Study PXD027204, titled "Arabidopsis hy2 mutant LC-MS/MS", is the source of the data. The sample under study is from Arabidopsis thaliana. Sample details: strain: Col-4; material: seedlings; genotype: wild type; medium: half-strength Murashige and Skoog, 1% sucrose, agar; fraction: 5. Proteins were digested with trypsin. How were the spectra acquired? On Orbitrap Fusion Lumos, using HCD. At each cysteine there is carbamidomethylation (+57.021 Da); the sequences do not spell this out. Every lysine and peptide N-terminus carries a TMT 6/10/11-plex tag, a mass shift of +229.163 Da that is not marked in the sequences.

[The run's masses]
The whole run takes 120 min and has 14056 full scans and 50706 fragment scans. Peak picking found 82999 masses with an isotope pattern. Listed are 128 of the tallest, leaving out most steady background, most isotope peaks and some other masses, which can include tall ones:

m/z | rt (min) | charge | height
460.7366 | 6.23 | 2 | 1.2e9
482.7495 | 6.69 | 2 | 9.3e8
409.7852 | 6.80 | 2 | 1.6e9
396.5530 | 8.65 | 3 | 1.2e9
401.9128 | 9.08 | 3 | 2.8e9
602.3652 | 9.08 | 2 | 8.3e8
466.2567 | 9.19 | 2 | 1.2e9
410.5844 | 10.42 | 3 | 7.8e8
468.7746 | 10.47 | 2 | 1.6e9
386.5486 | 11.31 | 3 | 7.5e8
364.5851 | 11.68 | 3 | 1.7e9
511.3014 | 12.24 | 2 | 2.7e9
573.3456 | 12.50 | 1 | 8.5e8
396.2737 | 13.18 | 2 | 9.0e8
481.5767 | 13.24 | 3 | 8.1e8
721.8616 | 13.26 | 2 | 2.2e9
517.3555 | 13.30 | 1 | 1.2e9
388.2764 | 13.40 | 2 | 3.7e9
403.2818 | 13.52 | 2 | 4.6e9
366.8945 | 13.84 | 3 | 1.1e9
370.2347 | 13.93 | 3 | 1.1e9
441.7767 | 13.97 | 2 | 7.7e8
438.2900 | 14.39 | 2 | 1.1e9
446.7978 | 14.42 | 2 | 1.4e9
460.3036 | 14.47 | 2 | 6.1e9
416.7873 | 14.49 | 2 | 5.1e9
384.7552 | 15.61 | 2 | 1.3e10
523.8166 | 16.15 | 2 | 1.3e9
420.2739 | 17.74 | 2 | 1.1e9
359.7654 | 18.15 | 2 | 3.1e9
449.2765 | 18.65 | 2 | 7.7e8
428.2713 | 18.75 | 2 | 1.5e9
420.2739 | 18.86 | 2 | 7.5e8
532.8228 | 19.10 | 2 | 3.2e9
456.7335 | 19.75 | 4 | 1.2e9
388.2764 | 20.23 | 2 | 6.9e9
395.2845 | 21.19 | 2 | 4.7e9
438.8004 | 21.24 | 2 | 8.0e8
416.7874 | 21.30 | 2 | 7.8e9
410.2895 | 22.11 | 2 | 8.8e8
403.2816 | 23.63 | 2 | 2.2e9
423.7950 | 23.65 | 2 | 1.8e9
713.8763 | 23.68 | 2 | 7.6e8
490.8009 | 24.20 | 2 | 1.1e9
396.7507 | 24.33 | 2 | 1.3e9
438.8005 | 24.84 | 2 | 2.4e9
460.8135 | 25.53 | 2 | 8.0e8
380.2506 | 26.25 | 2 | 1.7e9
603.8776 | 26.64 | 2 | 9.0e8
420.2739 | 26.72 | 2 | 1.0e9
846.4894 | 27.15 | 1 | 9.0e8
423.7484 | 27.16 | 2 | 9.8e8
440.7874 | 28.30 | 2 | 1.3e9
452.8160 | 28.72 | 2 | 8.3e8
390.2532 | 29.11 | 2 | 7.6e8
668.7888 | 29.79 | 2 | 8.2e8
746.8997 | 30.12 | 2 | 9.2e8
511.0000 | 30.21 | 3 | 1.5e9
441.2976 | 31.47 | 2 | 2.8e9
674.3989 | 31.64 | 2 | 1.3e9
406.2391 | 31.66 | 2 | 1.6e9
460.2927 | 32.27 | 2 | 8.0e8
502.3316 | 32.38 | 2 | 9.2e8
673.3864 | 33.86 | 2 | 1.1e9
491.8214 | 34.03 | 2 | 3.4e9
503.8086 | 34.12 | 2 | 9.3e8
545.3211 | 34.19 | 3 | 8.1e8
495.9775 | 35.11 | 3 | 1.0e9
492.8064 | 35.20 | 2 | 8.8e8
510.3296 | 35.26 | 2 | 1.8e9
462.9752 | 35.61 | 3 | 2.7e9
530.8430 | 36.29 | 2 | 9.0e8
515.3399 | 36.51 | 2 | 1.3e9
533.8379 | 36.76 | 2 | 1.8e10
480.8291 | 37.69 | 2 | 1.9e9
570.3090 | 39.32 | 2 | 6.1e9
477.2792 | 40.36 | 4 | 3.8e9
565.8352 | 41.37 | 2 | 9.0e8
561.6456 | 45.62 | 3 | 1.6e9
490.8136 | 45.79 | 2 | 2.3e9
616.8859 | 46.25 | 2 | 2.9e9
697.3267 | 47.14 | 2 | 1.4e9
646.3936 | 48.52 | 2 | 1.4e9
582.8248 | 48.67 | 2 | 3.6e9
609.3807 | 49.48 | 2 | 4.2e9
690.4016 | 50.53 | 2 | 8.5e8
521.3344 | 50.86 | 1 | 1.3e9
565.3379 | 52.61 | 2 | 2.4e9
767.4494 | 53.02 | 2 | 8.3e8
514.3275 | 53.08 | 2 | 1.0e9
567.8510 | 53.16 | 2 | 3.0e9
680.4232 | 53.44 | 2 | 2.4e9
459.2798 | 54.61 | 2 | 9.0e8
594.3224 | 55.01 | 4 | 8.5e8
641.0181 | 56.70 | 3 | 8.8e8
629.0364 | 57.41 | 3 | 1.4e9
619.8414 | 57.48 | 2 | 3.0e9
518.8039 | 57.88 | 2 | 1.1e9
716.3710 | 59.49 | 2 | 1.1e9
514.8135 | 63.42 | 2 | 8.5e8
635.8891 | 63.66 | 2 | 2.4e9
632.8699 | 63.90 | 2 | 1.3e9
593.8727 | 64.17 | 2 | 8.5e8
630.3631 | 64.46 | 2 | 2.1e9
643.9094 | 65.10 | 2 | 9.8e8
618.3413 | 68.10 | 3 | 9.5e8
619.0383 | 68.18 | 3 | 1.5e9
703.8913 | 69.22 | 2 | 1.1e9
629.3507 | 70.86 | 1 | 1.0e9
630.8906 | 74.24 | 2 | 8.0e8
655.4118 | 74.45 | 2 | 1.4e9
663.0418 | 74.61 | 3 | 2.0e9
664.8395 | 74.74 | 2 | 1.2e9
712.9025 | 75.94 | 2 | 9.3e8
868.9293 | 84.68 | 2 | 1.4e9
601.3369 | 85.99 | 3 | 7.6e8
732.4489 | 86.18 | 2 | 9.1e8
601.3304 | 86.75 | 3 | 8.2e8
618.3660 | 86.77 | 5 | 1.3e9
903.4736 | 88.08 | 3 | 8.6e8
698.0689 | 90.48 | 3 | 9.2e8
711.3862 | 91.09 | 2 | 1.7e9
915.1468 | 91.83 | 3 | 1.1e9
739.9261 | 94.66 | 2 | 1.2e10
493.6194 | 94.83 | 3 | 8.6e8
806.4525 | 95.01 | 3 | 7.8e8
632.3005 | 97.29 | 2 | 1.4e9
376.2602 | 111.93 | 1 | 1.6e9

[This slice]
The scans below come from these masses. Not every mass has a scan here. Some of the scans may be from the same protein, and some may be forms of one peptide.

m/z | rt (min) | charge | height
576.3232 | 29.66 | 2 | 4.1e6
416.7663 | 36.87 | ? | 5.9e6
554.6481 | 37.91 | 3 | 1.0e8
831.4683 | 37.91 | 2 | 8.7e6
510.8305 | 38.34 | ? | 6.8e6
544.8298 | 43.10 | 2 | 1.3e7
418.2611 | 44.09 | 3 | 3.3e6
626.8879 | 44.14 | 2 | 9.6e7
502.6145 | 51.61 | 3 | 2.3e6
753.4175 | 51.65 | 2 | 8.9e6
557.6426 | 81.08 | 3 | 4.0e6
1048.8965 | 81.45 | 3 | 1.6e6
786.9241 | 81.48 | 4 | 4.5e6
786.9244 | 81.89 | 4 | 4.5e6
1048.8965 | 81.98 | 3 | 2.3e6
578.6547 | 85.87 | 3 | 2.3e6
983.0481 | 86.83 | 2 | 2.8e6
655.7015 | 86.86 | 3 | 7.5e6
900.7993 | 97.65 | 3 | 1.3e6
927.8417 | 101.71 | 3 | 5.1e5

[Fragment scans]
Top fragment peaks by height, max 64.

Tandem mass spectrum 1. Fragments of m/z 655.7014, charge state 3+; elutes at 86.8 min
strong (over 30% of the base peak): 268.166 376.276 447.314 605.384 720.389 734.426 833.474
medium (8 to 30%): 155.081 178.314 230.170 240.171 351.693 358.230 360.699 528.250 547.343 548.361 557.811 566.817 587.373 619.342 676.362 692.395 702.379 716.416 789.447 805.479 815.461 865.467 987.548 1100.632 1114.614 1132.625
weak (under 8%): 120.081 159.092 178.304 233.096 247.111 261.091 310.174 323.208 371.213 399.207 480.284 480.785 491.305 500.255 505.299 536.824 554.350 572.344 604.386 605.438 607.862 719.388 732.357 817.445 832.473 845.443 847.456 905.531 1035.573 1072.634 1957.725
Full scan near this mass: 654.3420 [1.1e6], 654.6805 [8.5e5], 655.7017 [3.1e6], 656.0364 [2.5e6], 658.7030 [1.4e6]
Putative IDs: {"QFNTIPGLMEGTAK": "99%"}
Peaks accounted for: 120.081 F immonium; 155.081 int. PG; 230.170 whole tag; 233.096 int. ME-28; 261.091 int. ME; 268.166 int. IPG; 358.230 b1; 376.276 y1; 399.207 int. PGLM; 447.314 y2; 505.299 b2; 528.250 int. PGLME; 548.361 y3; 557.811 y9-18^2; 566.817 y9^2; 587.373 y4-18; 605.384 y4; 619.342 b3; 692.395 a4; 702.379 b4-18; 716.416 y5-18; 720.389 b4; 734.426 y5; 805.479 a5; 815.461 b5-18; 833.474 b5; 847.456 y6-18; 865.467 y6; 987.548 b7; 1035.573 y8; 1072.634 a8; 1100.632 b8; 1114.614 y9-18; 1132.625 y9

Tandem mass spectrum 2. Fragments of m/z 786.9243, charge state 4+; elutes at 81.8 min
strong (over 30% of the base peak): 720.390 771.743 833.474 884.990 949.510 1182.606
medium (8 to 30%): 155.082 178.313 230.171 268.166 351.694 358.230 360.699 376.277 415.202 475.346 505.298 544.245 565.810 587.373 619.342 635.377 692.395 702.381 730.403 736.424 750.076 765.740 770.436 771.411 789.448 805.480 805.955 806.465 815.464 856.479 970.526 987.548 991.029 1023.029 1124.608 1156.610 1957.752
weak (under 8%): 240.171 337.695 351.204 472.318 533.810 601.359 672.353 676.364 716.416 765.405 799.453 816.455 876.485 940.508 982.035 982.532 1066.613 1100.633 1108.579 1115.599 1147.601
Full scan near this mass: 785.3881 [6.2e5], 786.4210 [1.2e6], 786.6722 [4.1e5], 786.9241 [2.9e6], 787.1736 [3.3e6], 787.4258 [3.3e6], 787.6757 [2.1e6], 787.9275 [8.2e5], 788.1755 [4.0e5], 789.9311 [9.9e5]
Against scan 1, the neutral mass is about 1179.59 Da heavier. Shared peaks include that scan's b1, b2, b3, b4, b5, b7, b8 and y1. Shifted by that mass, divided by the ion's charge: scan 1's y9^2 to 1156.610 (y17^2 here).
Putative IDs: {"QFNTIPGLM(+15.99)EGTAKPDYATCVK": "99%"}
Peaks accounted for: 155.082 int. PG; 230.171 whole tag; 268.166 int. IPG; 358.230 b1; 376.277 y1; 415.202 int. PGLM(+15.99); 475.346 y2; 505.298 b2; 544.245 int. PGLM(+15.99)E; 587.373 int. GTAK; 619.342 b3; 635.377 y3; 692.395 a4; 702.381 b4-18; 720.390 b4; 736.424 y4; 770.436 y9^2; 771.411 y17^3; 771.743 y17^3 isotope; 789.448 y5-18; 805.480 a5; 805.955 y10^2; 815.464 b5-18; 816.455 b5-17; 833.474 b5; 856.479 y11^2; 884.990 y12^2; 940.508 y13-18^2; 949.510 y13^2; 970.526 y6; 982.035 b14^2; 982.532 b14^2 isotope; 987.548 b7; 991.029 y14-64^2; 1023.029 y14^2; 1100.633 b8; 1124.608 y17-64^2; 1147.601 y17-18^2; 1156.610 y17^2; 1182.606 y8

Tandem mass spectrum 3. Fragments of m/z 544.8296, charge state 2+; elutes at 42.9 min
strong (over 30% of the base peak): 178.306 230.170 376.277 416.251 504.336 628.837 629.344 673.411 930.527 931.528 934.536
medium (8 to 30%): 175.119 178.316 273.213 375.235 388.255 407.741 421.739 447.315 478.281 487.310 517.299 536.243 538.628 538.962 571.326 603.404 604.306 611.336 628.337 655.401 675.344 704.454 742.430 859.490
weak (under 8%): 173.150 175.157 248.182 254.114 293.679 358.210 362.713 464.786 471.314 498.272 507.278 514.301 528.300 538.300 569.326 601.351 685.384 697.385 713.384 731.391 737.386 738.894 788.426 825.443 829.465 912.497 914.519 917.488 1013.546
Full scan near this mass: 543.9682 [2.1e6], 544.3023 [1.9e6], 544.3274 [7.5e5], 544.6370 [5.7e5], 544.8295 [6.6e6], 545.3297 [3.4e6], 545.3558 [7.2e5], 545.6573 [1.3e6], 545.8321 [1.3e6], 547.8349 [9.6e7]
Putative IDs: none found
Seems to contain ions of: NPSTISTTVQK (3+, m/z 545.32): 376.277 y1; 504.336 y2; 528.300 b3; 603.404 y3; 629.344 b4; 704.454 y4; 742.430 b5; 829.465 b6

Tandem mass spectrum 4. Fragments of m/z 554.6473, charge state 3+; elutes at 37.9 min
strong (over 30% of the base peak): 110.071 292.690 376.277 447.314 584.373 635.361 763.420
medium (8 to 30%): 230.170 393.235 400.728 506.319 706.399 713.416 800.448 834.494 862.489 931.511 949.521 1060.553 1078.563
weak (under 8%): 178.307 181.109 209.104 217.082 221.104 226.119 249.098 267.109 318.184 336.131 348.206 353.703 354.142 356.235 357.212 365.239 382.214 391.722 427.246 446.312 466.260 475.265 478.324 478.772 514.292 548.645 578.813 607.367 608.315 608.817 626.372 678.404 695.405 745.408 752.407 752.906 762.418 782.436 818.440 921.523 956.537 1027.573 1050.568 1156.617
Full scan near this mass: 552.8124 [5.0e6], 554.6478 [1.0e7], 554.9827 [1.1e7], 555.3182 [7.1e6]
Putative IDs: {"YIEAGVSEHAK": "99%"}
Peaks accounted for: 110.071 H immonium; 181.109 int. HA-28; 209.104 int. HA; 217.082 int. SE; 230.170 whole tag; 249.098 int. EH-18; 267.109 int. EH; 292.690 y3^2; 336.131 int. SEH-18; 348.206 y4-18^2; 354.142 int. SEH; 357.212 y4^2; 365.239 a1; 376.277 y1; 391.722 y5-18^2; 393.235 b1; 400.728 y5^2; 447.314 y2; 478.324 a2; 478.772 y7^2; 506.319 b2; 514.292 y8^2; 548.645 precursor-18^3; 578.813 y9^2; 584.373 y3; 607.367 a3; 608.315 b9^2; 608.817 b9^2 isotope; 635.361 b3; 678.404 a4; 695.405 y4-18; 706.399 b4; 713.416 y4; 745.408 b5-18; 763.420 b5; 782.436 y5-18; 800.448 y5; 834.494 a6; 862.489 b6; 921.523 a7; 931.511 b7-18; 949.521 b7; 956.537 y7; 1027.573 y8; 1050.568 a8; 1060.553 b8-18; 1078.563 b8; 1156.617 y9

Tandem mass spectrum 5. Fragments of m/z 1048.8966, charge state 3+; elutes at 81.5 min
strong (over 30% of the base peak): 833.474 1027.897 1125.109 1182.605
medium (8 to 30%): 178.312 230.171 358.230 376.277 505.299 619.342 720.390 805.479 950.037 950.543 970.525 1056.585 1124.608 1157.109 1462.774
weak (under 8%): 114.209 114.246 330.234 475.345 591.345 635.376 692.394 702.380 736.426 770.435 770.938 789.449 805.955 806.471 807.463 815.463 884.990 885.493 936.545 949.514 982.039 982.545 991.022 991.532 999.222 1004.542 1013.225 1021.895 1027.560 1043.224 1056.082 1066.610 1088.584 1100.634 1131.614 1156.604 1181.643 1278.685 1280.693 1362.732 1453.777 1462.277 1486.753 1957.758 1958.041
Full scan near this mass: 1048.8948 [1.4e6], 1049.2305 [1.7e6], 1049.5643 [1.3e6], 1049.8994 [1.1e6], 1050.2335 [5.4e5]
The same neutral mass as scan 2, in a different charge state and at about the same time. The peaks in common include scan 2's y4, y6, y8, y9^2, y10^2, y12^2, y13^2 and y17^2.
Putative IDs: {"QFNTIPGLM(+15.99)EGTAKPDYATCVK": "99%"}
Peaks accounted for: 230.171 whole tag; 330.234 a1; 358.230 b1; 376.277 y1; 475.345 y2; 505.299 b2; 591.345 a3; 619.342 b3; 635.376 y3; 692.394 a4; 702.380 b4-18; 720.390 b4; 736.426 y4; 770.435 y9^2; 770.938 y9^2 isotope; 789.449 y5-18; 805.479 a5; 805.955 y10^2; 807.463 y5; 815.463 b5-18; 833.474 b5; 884.990 y12^2; 885.493 y12^2 isotope; 949.514 y13^2; 970.525 y6; 982.039 b14^2; 982.545 b14^2 isotope; 1027.560 precursor-64^3; 1043.224 precursor-17^3; 1100.634 b8; 1124.608 y17-64^2; 1125.109 y17-64^2 isotope; 1156.604 y17^2; 1157.109 y17^2 isotope; 1182.605 y8

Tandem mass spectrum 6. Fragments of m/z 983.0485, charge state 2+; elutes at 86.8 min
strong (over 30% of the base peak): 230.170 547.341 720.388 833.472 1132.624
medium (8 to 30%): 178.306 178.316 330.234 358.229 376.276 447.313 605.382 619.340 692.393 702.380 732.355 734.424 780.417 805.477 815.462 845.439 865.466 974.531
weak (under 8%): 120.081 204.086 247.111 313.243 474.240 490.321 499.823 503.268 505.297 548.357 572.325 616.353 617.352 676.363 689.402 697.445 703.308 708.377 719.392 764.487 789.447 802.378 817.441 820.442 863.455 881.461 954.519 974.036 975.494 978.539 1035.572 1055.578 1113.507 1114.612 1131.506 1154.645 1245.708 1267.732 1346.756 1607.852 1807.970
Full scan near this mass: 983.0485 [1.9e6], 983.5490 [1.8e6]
Same neutral mass as scan 1, in a different charge state and at about the same time. Shared peaks include scan 1's y1, y2, y3, y4, y5, y6, y8 and y9.
Putative IDs: {"QFNTIPGLMEGTAK": "99%"}
Peaks accounted for: 120.081 F immonium; 230.170 whole tag; 330.234 a1; 358.229 b1; 376.276 y1; 447.313 y2; 505.297 b2; 548.357 y3; 605.382 y4; 619.340 b3; 692.393 a4; 702.380 b4-18; 720.388 b4; 734.424 y5; 805.477 a5; 815.462 b5-18; 833.472 b5; 865.466 y6; 974.036 precursor-18^2; 974.531 precursor-17^2; 1035.572 y8; 1114.612 y9-18; 1132.624 y9; 1245.708 y10; 1346.756 y11

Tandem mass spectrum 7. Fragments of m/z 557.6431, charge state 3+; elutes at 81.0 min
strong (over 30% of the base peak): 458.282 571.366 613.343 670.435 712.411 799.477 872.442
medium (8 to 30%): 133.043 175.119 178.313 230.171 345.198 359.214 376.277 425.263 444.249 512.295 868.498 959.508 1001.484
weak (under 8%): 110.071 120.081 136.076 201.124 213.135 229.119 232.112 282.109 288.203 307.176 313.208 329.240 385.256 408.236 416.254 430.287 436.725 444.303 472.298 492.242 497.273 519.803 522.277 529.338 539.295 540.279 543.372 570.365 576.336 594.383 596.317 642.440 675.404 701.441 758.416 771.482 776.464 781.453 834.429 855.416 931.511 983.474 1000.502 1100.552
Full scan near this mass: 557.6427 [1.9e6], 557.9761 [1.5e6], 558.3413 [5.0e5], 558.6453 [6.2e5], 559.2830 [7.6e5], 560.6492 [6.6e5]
Putative IDs: {"DILVECVTSHIR": "99%"}
Peaks accounted for: 110.071 H immonium; 133.043 C(cam) immonium; 175.119 y1; 201.124 int. VT; 213.135 y3^2; 229.119 int. VE; 230.171 whole tag; 288.203 y2; 307.176 y5^2; 345.198 b1; 408.236 y3-17; 425.263 y3; 430.287 a2; 436.725 y7^2; 458.282 b2; 492.242 y8-18^2; 512.295 y4; 543.372 a3; 571.366 b3; 596.317 y5-17; 613.343 y5; 642.440 a4; 670.435 b4; 712.411 y6; 771.482 a5; 799.477 b5; 855.416 y7-17; 872.442 y7; 931.511 a6; 959.508 b6; 983.474 y8-18; 1001.484 y8; 1100.552 y9

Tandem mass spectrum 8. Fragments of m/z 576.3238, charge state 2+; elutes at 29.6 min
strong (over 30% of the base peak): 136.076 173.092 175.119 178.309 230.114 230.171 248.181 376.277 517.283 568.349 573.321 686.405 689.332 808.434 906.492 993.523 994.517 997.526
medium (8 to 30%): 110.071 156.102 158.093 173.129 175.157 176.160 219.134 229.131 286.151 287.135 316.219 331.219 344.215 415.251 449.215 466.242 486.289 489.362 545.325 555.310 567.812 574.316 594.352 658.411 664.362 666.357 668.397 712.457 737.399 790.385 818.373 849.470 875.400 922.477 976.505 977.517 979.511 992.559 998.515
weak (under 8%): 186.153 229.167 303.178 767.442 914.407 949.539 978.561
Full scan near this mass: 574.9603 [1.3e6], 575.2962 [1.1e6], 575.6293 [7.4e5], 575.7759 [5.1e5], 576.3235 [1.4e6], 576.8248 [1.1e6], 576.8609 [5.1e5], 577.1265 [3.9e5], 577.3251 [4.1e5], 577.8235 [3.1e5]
Putative IDs: {"NAASIYGAR": "99%"}
Peaks accounted for: 136.076 Y immonium; 158.093 y1-17; 175.119 y1; 229.131 y2-17; 230.114 int. AAS; 230.171 whole tag; 286.151 y3-17; 303.178 y3; 316.219 a1; 344.215 b1; 415.251 b2; 449.215 y4-17; 466.242 y4; 486.289 b3; 545.325 a4; 555.310 b4-18; 567.812 precursor-17^2; 573.321 b4; 658.411 a5; 666.357 y6; 668.397 b5-18; 686.405 b5; 737.399 y7; 808.434 y8; 849.470 b6; 906.492 b7

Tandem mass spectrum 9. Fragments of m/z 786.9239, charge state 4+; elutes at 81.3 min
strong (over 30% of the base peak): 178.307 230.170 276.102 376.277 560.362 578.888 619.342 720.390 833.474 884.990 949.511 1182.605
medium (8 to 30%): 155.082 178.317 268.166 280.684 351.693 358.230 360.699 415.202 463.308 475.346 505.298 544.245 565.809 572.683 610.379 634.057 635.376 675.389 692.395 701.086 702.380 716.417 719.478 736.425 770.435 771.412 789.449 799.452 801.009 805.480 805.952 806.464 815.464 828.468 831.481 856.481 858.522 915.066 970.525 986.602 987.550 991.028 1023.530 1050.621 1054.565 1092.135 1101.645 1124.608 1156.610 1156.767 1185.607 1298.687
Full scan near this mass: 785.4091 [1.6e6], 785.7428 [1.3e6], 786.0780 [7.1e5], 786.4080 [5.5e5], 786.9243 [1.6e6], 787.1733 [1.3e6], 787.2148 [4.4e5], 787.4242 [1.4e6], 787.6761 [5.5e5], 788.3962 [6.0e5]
Same neutral mass as scan 5, in a different charge state and at about the same time. Shared peaks include scan 5's y4, y6, y8, y9^2, y10^2, y12^2, y13^2 and y17^2.
Putative IDs: {"QFNTIPGLM(+15.99)EGTAKPDYATCVK": "99%"}
Peaks accounted for: 155.082 int. PG; 230.170 whole tag; 268.166 int. IPG; 358.230 b1; 376.277 y1; 415.202 int. PGLM(+15.99); 475.346 y2; 505.298 b2; 544.245 int. PGLM(+15.99)E; 619.342 b3; 635.376 y3; 692.395 a4; 702.380 b4-18; 720.390 b4; 736.425 y4; 770.435 y9^2; 771.412 y17^3; 789.449 y5-18; 805.480 a5; 805.952 y10^2; 815.464 b5-18; 833.474 b5; 856.481 y11^2; 884.990 y12^2; 949.511 y13^2; 970.525 y6; 987.550 b7; 1124.608 y17-64^2; 1156.610 y17^2; 1182.605 y8

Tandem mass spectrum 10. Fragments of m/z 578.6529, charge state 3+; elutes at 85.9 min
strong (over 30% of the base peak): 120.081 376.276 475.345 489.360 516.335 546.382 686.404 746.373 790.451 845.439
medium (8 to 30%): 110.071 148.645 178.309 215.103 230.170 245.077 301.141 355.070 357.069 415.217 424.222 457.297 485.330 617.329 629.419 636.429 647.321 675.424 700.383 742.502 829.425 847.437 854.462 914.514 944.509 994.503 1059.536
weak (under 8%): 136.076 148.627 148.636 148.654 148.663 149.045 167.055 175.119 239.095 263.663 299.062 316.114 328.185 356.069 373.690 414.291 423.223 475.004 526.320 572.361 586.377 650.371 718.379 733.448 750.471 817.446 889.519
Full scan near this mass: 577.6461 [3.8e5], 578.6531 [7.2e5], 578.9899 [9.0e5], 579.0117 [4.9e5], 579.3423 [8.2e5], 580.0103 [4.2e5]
Putative IDs: {"NLCEVVDEAVK": "90%"}
Peaks accounted for: 215.103 int. VD; 230.170 whole tag; 245.077 int. DE; 316.114 int. DEA; 328.185 int. EVV; 376.276 y1; 457.297 b2; 475.345 y2; 546.382 y3; 617.329 b3; 675.424 y4; 718.379 a4; 746.373 b4; 790.451 y5; 817.446 a5; 845.439 b5; 889.519 y6; 944.509 b6; 1059.536 b7
Further peaks fit a co-eluting peptide: AIASNIDANFLK (3+, m/z 579.01): 414.291 b2; 485.330 b3; 489.360 y2; 572.361 b4; 636.429 y3; 686.404 b5; 750.471 y4; 914.514 b7

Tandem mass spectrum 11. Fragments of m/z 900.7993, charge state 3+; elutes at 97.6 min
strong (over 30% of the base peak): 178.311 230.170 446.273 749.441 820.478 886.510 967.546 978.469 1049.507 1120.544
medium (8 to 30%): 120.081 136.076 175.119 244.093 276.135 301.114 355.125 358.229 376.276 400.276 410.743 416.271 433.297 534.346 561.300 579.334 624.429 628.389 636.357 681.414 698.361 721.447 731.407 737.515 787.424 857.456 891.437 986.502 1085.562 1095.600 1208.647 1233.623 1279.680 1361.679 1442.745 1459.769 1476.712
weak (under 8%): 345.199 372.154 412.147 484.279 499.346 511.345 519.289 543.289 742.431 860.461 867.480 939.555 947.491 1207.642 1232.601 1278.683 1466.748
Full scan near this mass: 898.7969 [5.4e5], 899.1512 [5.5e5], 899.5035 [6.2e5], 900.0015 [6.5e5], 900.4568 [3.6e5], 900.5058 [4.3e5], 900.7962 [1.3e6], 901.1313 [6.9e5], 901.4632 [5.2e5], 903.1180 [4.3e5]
Putative IDs: {"SVYGIAFQQDGALAASCGLDSLAR at M+1": "99%"}
Peaks accounted for: 120.081 F immonium; 136.076 Y immonium; 175.119 y1; 230.170 whole tag; 244.093 int. QD; 276.135 int. FQ; 301.114 int. QDG; 372.154 int. QQD; 416.271 b2; 446.273 y4; 543.289 y5-18; 561.300 y5; 579.334 b3; 636.357 b4; 721.447 a5; 731.407 y7; 749.441 b5; 820.478 b6; 891.437 y8; 939.555 a7; 967.546 b7; 978.469 y9; 1049.507 y10; 1095.600 b8; 1120.544 y11; 1233.623 y12; 1361.679 y14; 1466.748 b12; 1476.712 y15

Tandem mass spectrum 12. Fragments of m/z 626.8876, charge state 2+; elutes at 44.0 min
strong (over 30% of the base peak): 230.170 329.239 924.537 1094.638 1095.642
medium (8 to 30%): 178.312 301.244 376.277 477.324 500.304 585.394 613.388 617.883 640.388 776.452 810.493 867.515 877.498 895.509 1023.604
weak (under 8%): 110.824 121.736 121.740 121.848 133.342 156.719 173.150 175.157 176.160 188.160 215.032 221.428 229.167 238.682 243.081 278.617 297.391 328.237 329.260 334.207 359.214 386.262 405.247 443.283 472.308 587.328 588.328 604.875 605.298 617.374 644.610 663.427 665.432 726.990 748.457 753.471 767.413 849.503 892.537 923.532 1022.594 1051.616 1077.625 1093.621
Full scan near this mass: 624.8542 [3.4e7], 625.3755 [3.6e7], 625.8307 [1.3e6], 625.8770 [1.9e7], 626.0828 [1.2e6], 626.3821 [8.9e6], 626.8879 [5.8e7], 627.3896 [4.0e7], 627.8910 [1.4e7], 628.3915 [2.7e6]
Putative IDs: {"VGGGIYTK": "99%"}
Peaks accounted for: 230.170 whole tag; 301.244 a1; 329.239 b1; 376.277 y1; 386.262 b2; 443.283 b3; 472.308 a4; 477.324 y2; 500.304 b4; 585.394 a5; 613.388 b5; 617.883 precursor-18^2; 640.388 y3; 748.457 a6; 753.471 y4; 776.452 b6; 810.493 y5; 849.503 y6-18; 867.515 y6; 877.498 b7; 924.537 y7

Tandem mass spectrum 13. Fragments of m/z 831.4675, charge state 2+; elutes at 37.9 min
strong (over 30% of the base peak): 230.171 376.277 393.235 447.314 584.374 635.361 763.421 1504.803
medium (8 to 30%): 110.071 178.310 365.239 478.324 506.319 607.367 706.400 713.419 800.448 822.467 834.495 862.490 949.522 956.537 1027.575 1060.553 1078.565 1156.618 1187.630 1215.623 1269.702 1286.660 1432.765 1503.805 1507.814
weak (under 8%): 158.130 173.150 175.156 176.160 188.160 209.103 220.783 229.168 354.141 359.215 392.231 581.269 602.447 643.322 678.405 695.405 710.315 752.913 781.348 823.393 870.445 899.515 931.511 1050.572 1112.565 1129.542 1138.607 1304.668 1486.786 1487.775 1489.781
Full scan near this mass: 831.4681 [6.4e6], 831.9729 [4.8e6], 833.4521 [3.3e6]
Same neutral mass as scan 4, in a different charge state and at about the same time. The peaks in common include that scan's y1, y2, y3, y4, y5, y7, y8 and y9.
Putative IDs: {"YIEAGVSEHAK": "99%"}
Peaks accounted for: 110.071 H immonium; 209.103 int. HA; 230.171 whole tag; 354.141 int. SEH; 365.239 a1; 376.277 y1; 393.235 b1; 447.314 y2; 478.324 a2; 506.319 b2; 584.374 y3; 607.367 a3; 635.361 b3; 678.405 a4; 695.405 y4-18; 706.400 b4; 713.419 y4; 763.421 b5; 800.448 y5; 822.467 precursor-18^2; 834.495 a6; 862.490 b6; 899.515 y6; 931.511 b7-18; 949.522 b7; 956.537 y7; 1027.575 y8; 1050.572 a8; 1060.553 b8-18; 1078.565 b8; 1138.607 y9-18; 1156.618 y9; 1187.630 a9; 1215.623 b9; 1269.702 y10; 1286.660 b10

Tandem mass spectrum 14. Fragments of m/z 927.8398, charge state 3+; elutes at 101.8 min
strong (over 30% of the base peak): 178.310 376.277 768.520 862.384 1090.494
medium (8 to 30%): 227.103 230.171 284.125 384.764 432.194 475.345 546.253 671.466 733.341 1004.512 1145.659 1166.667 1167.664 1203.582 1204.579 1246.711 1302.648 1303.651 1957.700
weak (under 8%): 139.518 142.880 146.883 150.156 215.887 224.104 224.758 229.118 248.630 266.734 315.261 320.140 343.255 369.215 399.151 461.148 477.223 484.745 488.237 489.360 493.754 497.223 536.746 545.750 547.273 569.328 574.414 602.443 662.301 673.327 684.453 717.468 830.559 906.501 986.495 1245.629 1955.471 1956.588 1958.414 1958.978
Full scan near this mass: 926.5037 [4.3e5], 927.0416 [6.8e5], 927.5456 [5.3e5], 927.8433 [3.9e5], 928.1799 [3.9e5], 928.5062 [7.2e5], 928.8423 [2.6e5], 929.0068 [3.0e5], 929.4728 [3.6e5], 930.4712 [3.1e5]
Putative IDs: {"MADDAELDLVILSPDADPPVVK": "99%"}
Peaks accounted for: 230.171 whole tag; 284.125 int. PDA; 376.277 y1; 384.764 y5^2; 399.151 int. PDAD; 475.345 y2; 547.273 b3; 574.414 y3; 662.301 b4; 671.466 y4; 733.341 b5; 768.520 y5; 862.384 b6; 1090.494 b8; 1166.667 y9; 1167.664 y9 isotope; 1203.582 b9; 1204.579 b9 isotope; 1302.648 b10; 1303.651 b10 isotope

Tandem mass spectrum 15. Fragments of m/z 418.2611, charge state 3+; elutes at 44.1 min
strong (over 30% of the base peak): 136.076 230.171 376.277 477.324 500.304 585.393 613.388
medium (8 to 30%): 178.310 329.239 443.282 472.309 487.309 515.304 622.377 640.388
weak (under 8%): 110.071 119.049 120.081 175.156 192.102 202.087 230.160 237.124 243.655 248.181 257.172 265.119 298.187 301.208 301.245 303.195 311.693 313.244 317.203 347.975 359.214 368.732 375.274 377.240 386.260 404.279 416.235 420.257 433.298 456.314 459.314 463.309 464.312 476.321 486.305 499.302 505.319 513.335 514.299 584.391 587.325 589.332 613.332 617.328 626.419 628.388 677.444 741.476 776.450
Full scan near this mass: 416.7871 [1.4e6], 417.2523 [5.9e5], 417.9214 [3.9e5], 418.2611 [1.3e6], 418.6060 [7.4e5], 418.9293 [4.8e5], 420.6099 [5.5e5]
Same neutral mass as scan 12, at another charge and at about the same time. The peaks in common include that scan's b2, b3, b4, b5, b6, y1, y2 and y3.
Putative IDs: {"VGGGIYTK": "99%"}
Peaks accounted for: 136.076 Y immonium; 230.160 y2-18^2; 230.171 whole tag; 237.124 int. YT-28; 265.119 int. YT; 301.245 a1; 311.693 y3-18^2; 329.239 b1; 376.277 y1; 377.240 y4^2; 386.260 b2; 443.282 b3; 459.314 y2-18; 472.309 a4; 477.324 y2; 500.304 b4; 585.393 a5; 613.388 b5; 622.377 y3-18; 640.388 y3; 776.450 b6

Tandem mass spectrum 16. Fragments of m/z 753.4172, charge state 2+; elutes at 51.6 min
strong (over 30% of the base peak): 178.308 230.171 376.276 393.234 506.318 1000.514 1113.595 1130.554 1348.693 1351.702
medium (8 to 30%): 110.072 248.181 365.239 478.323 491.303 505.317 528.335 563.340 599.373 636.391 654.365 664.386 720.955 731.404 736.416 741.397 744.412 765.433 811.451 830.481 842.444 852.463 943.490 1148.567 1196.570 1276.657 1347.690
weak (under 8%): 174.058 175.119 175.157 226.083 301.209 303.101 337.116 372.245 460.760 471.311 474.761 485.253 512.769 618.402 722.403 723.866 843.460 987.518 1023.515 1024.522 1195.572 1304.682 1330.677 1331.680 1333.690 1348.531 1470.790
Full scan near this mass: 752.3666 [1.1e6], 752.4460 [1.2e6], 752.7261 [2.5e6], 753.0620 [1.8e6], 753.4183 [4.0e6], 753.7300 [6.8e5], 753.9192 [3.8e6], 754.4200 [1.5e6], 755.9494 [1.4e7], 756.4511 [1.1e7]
Putative IDs: {"YLGTTSYDK": "99%"}
Peaks accounted for: 230.171 whole tag; 365.239 a1; 376.276 y1; 393.234 b1; 478.323 a2; 491.303 y2; 506.318 b2; 563.340 b3; 636.391 a4; 654.365 y3; 664.386 b4; 741.397 y4; 744.412 precursor-18^2; 765.433 b5; 842.444 y5; 852.463 b6; 943.490 y6; 1000.514 y7; 1113.595 y8; 1130.554 b8

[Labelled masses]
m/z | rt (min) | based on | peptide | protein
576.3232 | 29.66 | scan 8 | NAASIYGAR | P-loop containing nucleoside triphosphate hydrolases superfamily protein (F4JCC9)
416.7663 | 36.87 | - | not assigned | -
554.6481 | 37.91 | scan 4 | YIEAGVSEHAK | AVP1
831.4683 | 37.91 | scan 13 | YIEAGVSEHAK | AVP1
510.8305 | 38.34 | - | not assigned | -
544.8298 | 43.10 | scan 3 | not assigned | -
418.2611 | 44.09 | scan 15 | VGGGIYTK | AVP1
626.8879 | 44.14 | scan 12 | VGGGIYTK | AVP1
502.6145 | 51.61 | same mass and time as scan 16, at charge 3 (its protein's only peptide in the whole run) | YLGTTSYDK | LIS (rests on one peptide)
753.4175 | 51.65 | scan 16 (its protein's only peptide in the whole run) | YLGTTSYDK | LIS (rests on one peptide)
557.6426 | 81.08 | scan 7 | DILVECVTSHIR | P-loop containing nucleoside triphosphate hydrolases superfamily protein (F4JCC9)
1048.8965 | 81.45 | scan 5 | QFNTIPGLM(+15.99)EGTAKPDYATCVK | AVP1
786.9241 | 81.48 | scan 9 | QFNTIPGLM(+15.99)EGTAKPDYATCVK | AVP1
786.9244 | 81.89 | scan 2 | QFNTIPGLM(+15.99)EGTAKPDYATCVK | AVP1
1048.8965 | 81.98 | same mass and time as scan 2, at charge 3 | QFNTIPGLM(+15.99)EGTAKPDYATCVK | AVP1
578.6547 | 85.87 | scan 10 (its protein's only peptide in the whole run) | NLCEVVDEAVK | VIL2 (rests on one peptide)
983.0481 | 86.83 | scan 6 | QFNTIPGLMEGTAK | AVP1
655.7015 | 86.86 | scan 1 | QFNTIPGLMEGTAK | AVP1
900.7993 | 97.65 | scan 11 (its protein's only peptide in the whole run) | SVYGIAFQQDGALAASCGLDSLAR at M+1 | LIS (rests on one peptide)
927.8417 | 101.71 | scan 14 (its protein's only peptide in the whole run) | MADDAELDLVILSPDADPPVVK | IF3-2 (rests on one peptide)

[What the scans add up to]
- Scans 1, 2, 4, 5, 6, 9, 12, 13 and 15: 4 peptides of Pyrophosphate-energized vacuolar membrane proton pump 1 (AVP1, P31414). These scans cover residues 247-254, 615-636 and 700-710 of its 770 residues.
- Scans 7 and 8: 2 peptides of P-loop containing nucleoside triphosphate hydrolases superfamily protein (At3g19740, F4JCC9). These scans cover residues 190-201 and 204-212 of its 993 residues.
- Scans 11 and 16: 2 peptides of U4/U6 small nuclear ribonucleoprotein PRP4-like protein (LIS, O22212). These scans cover residues 353-361 and 383-406 of its 554 residues.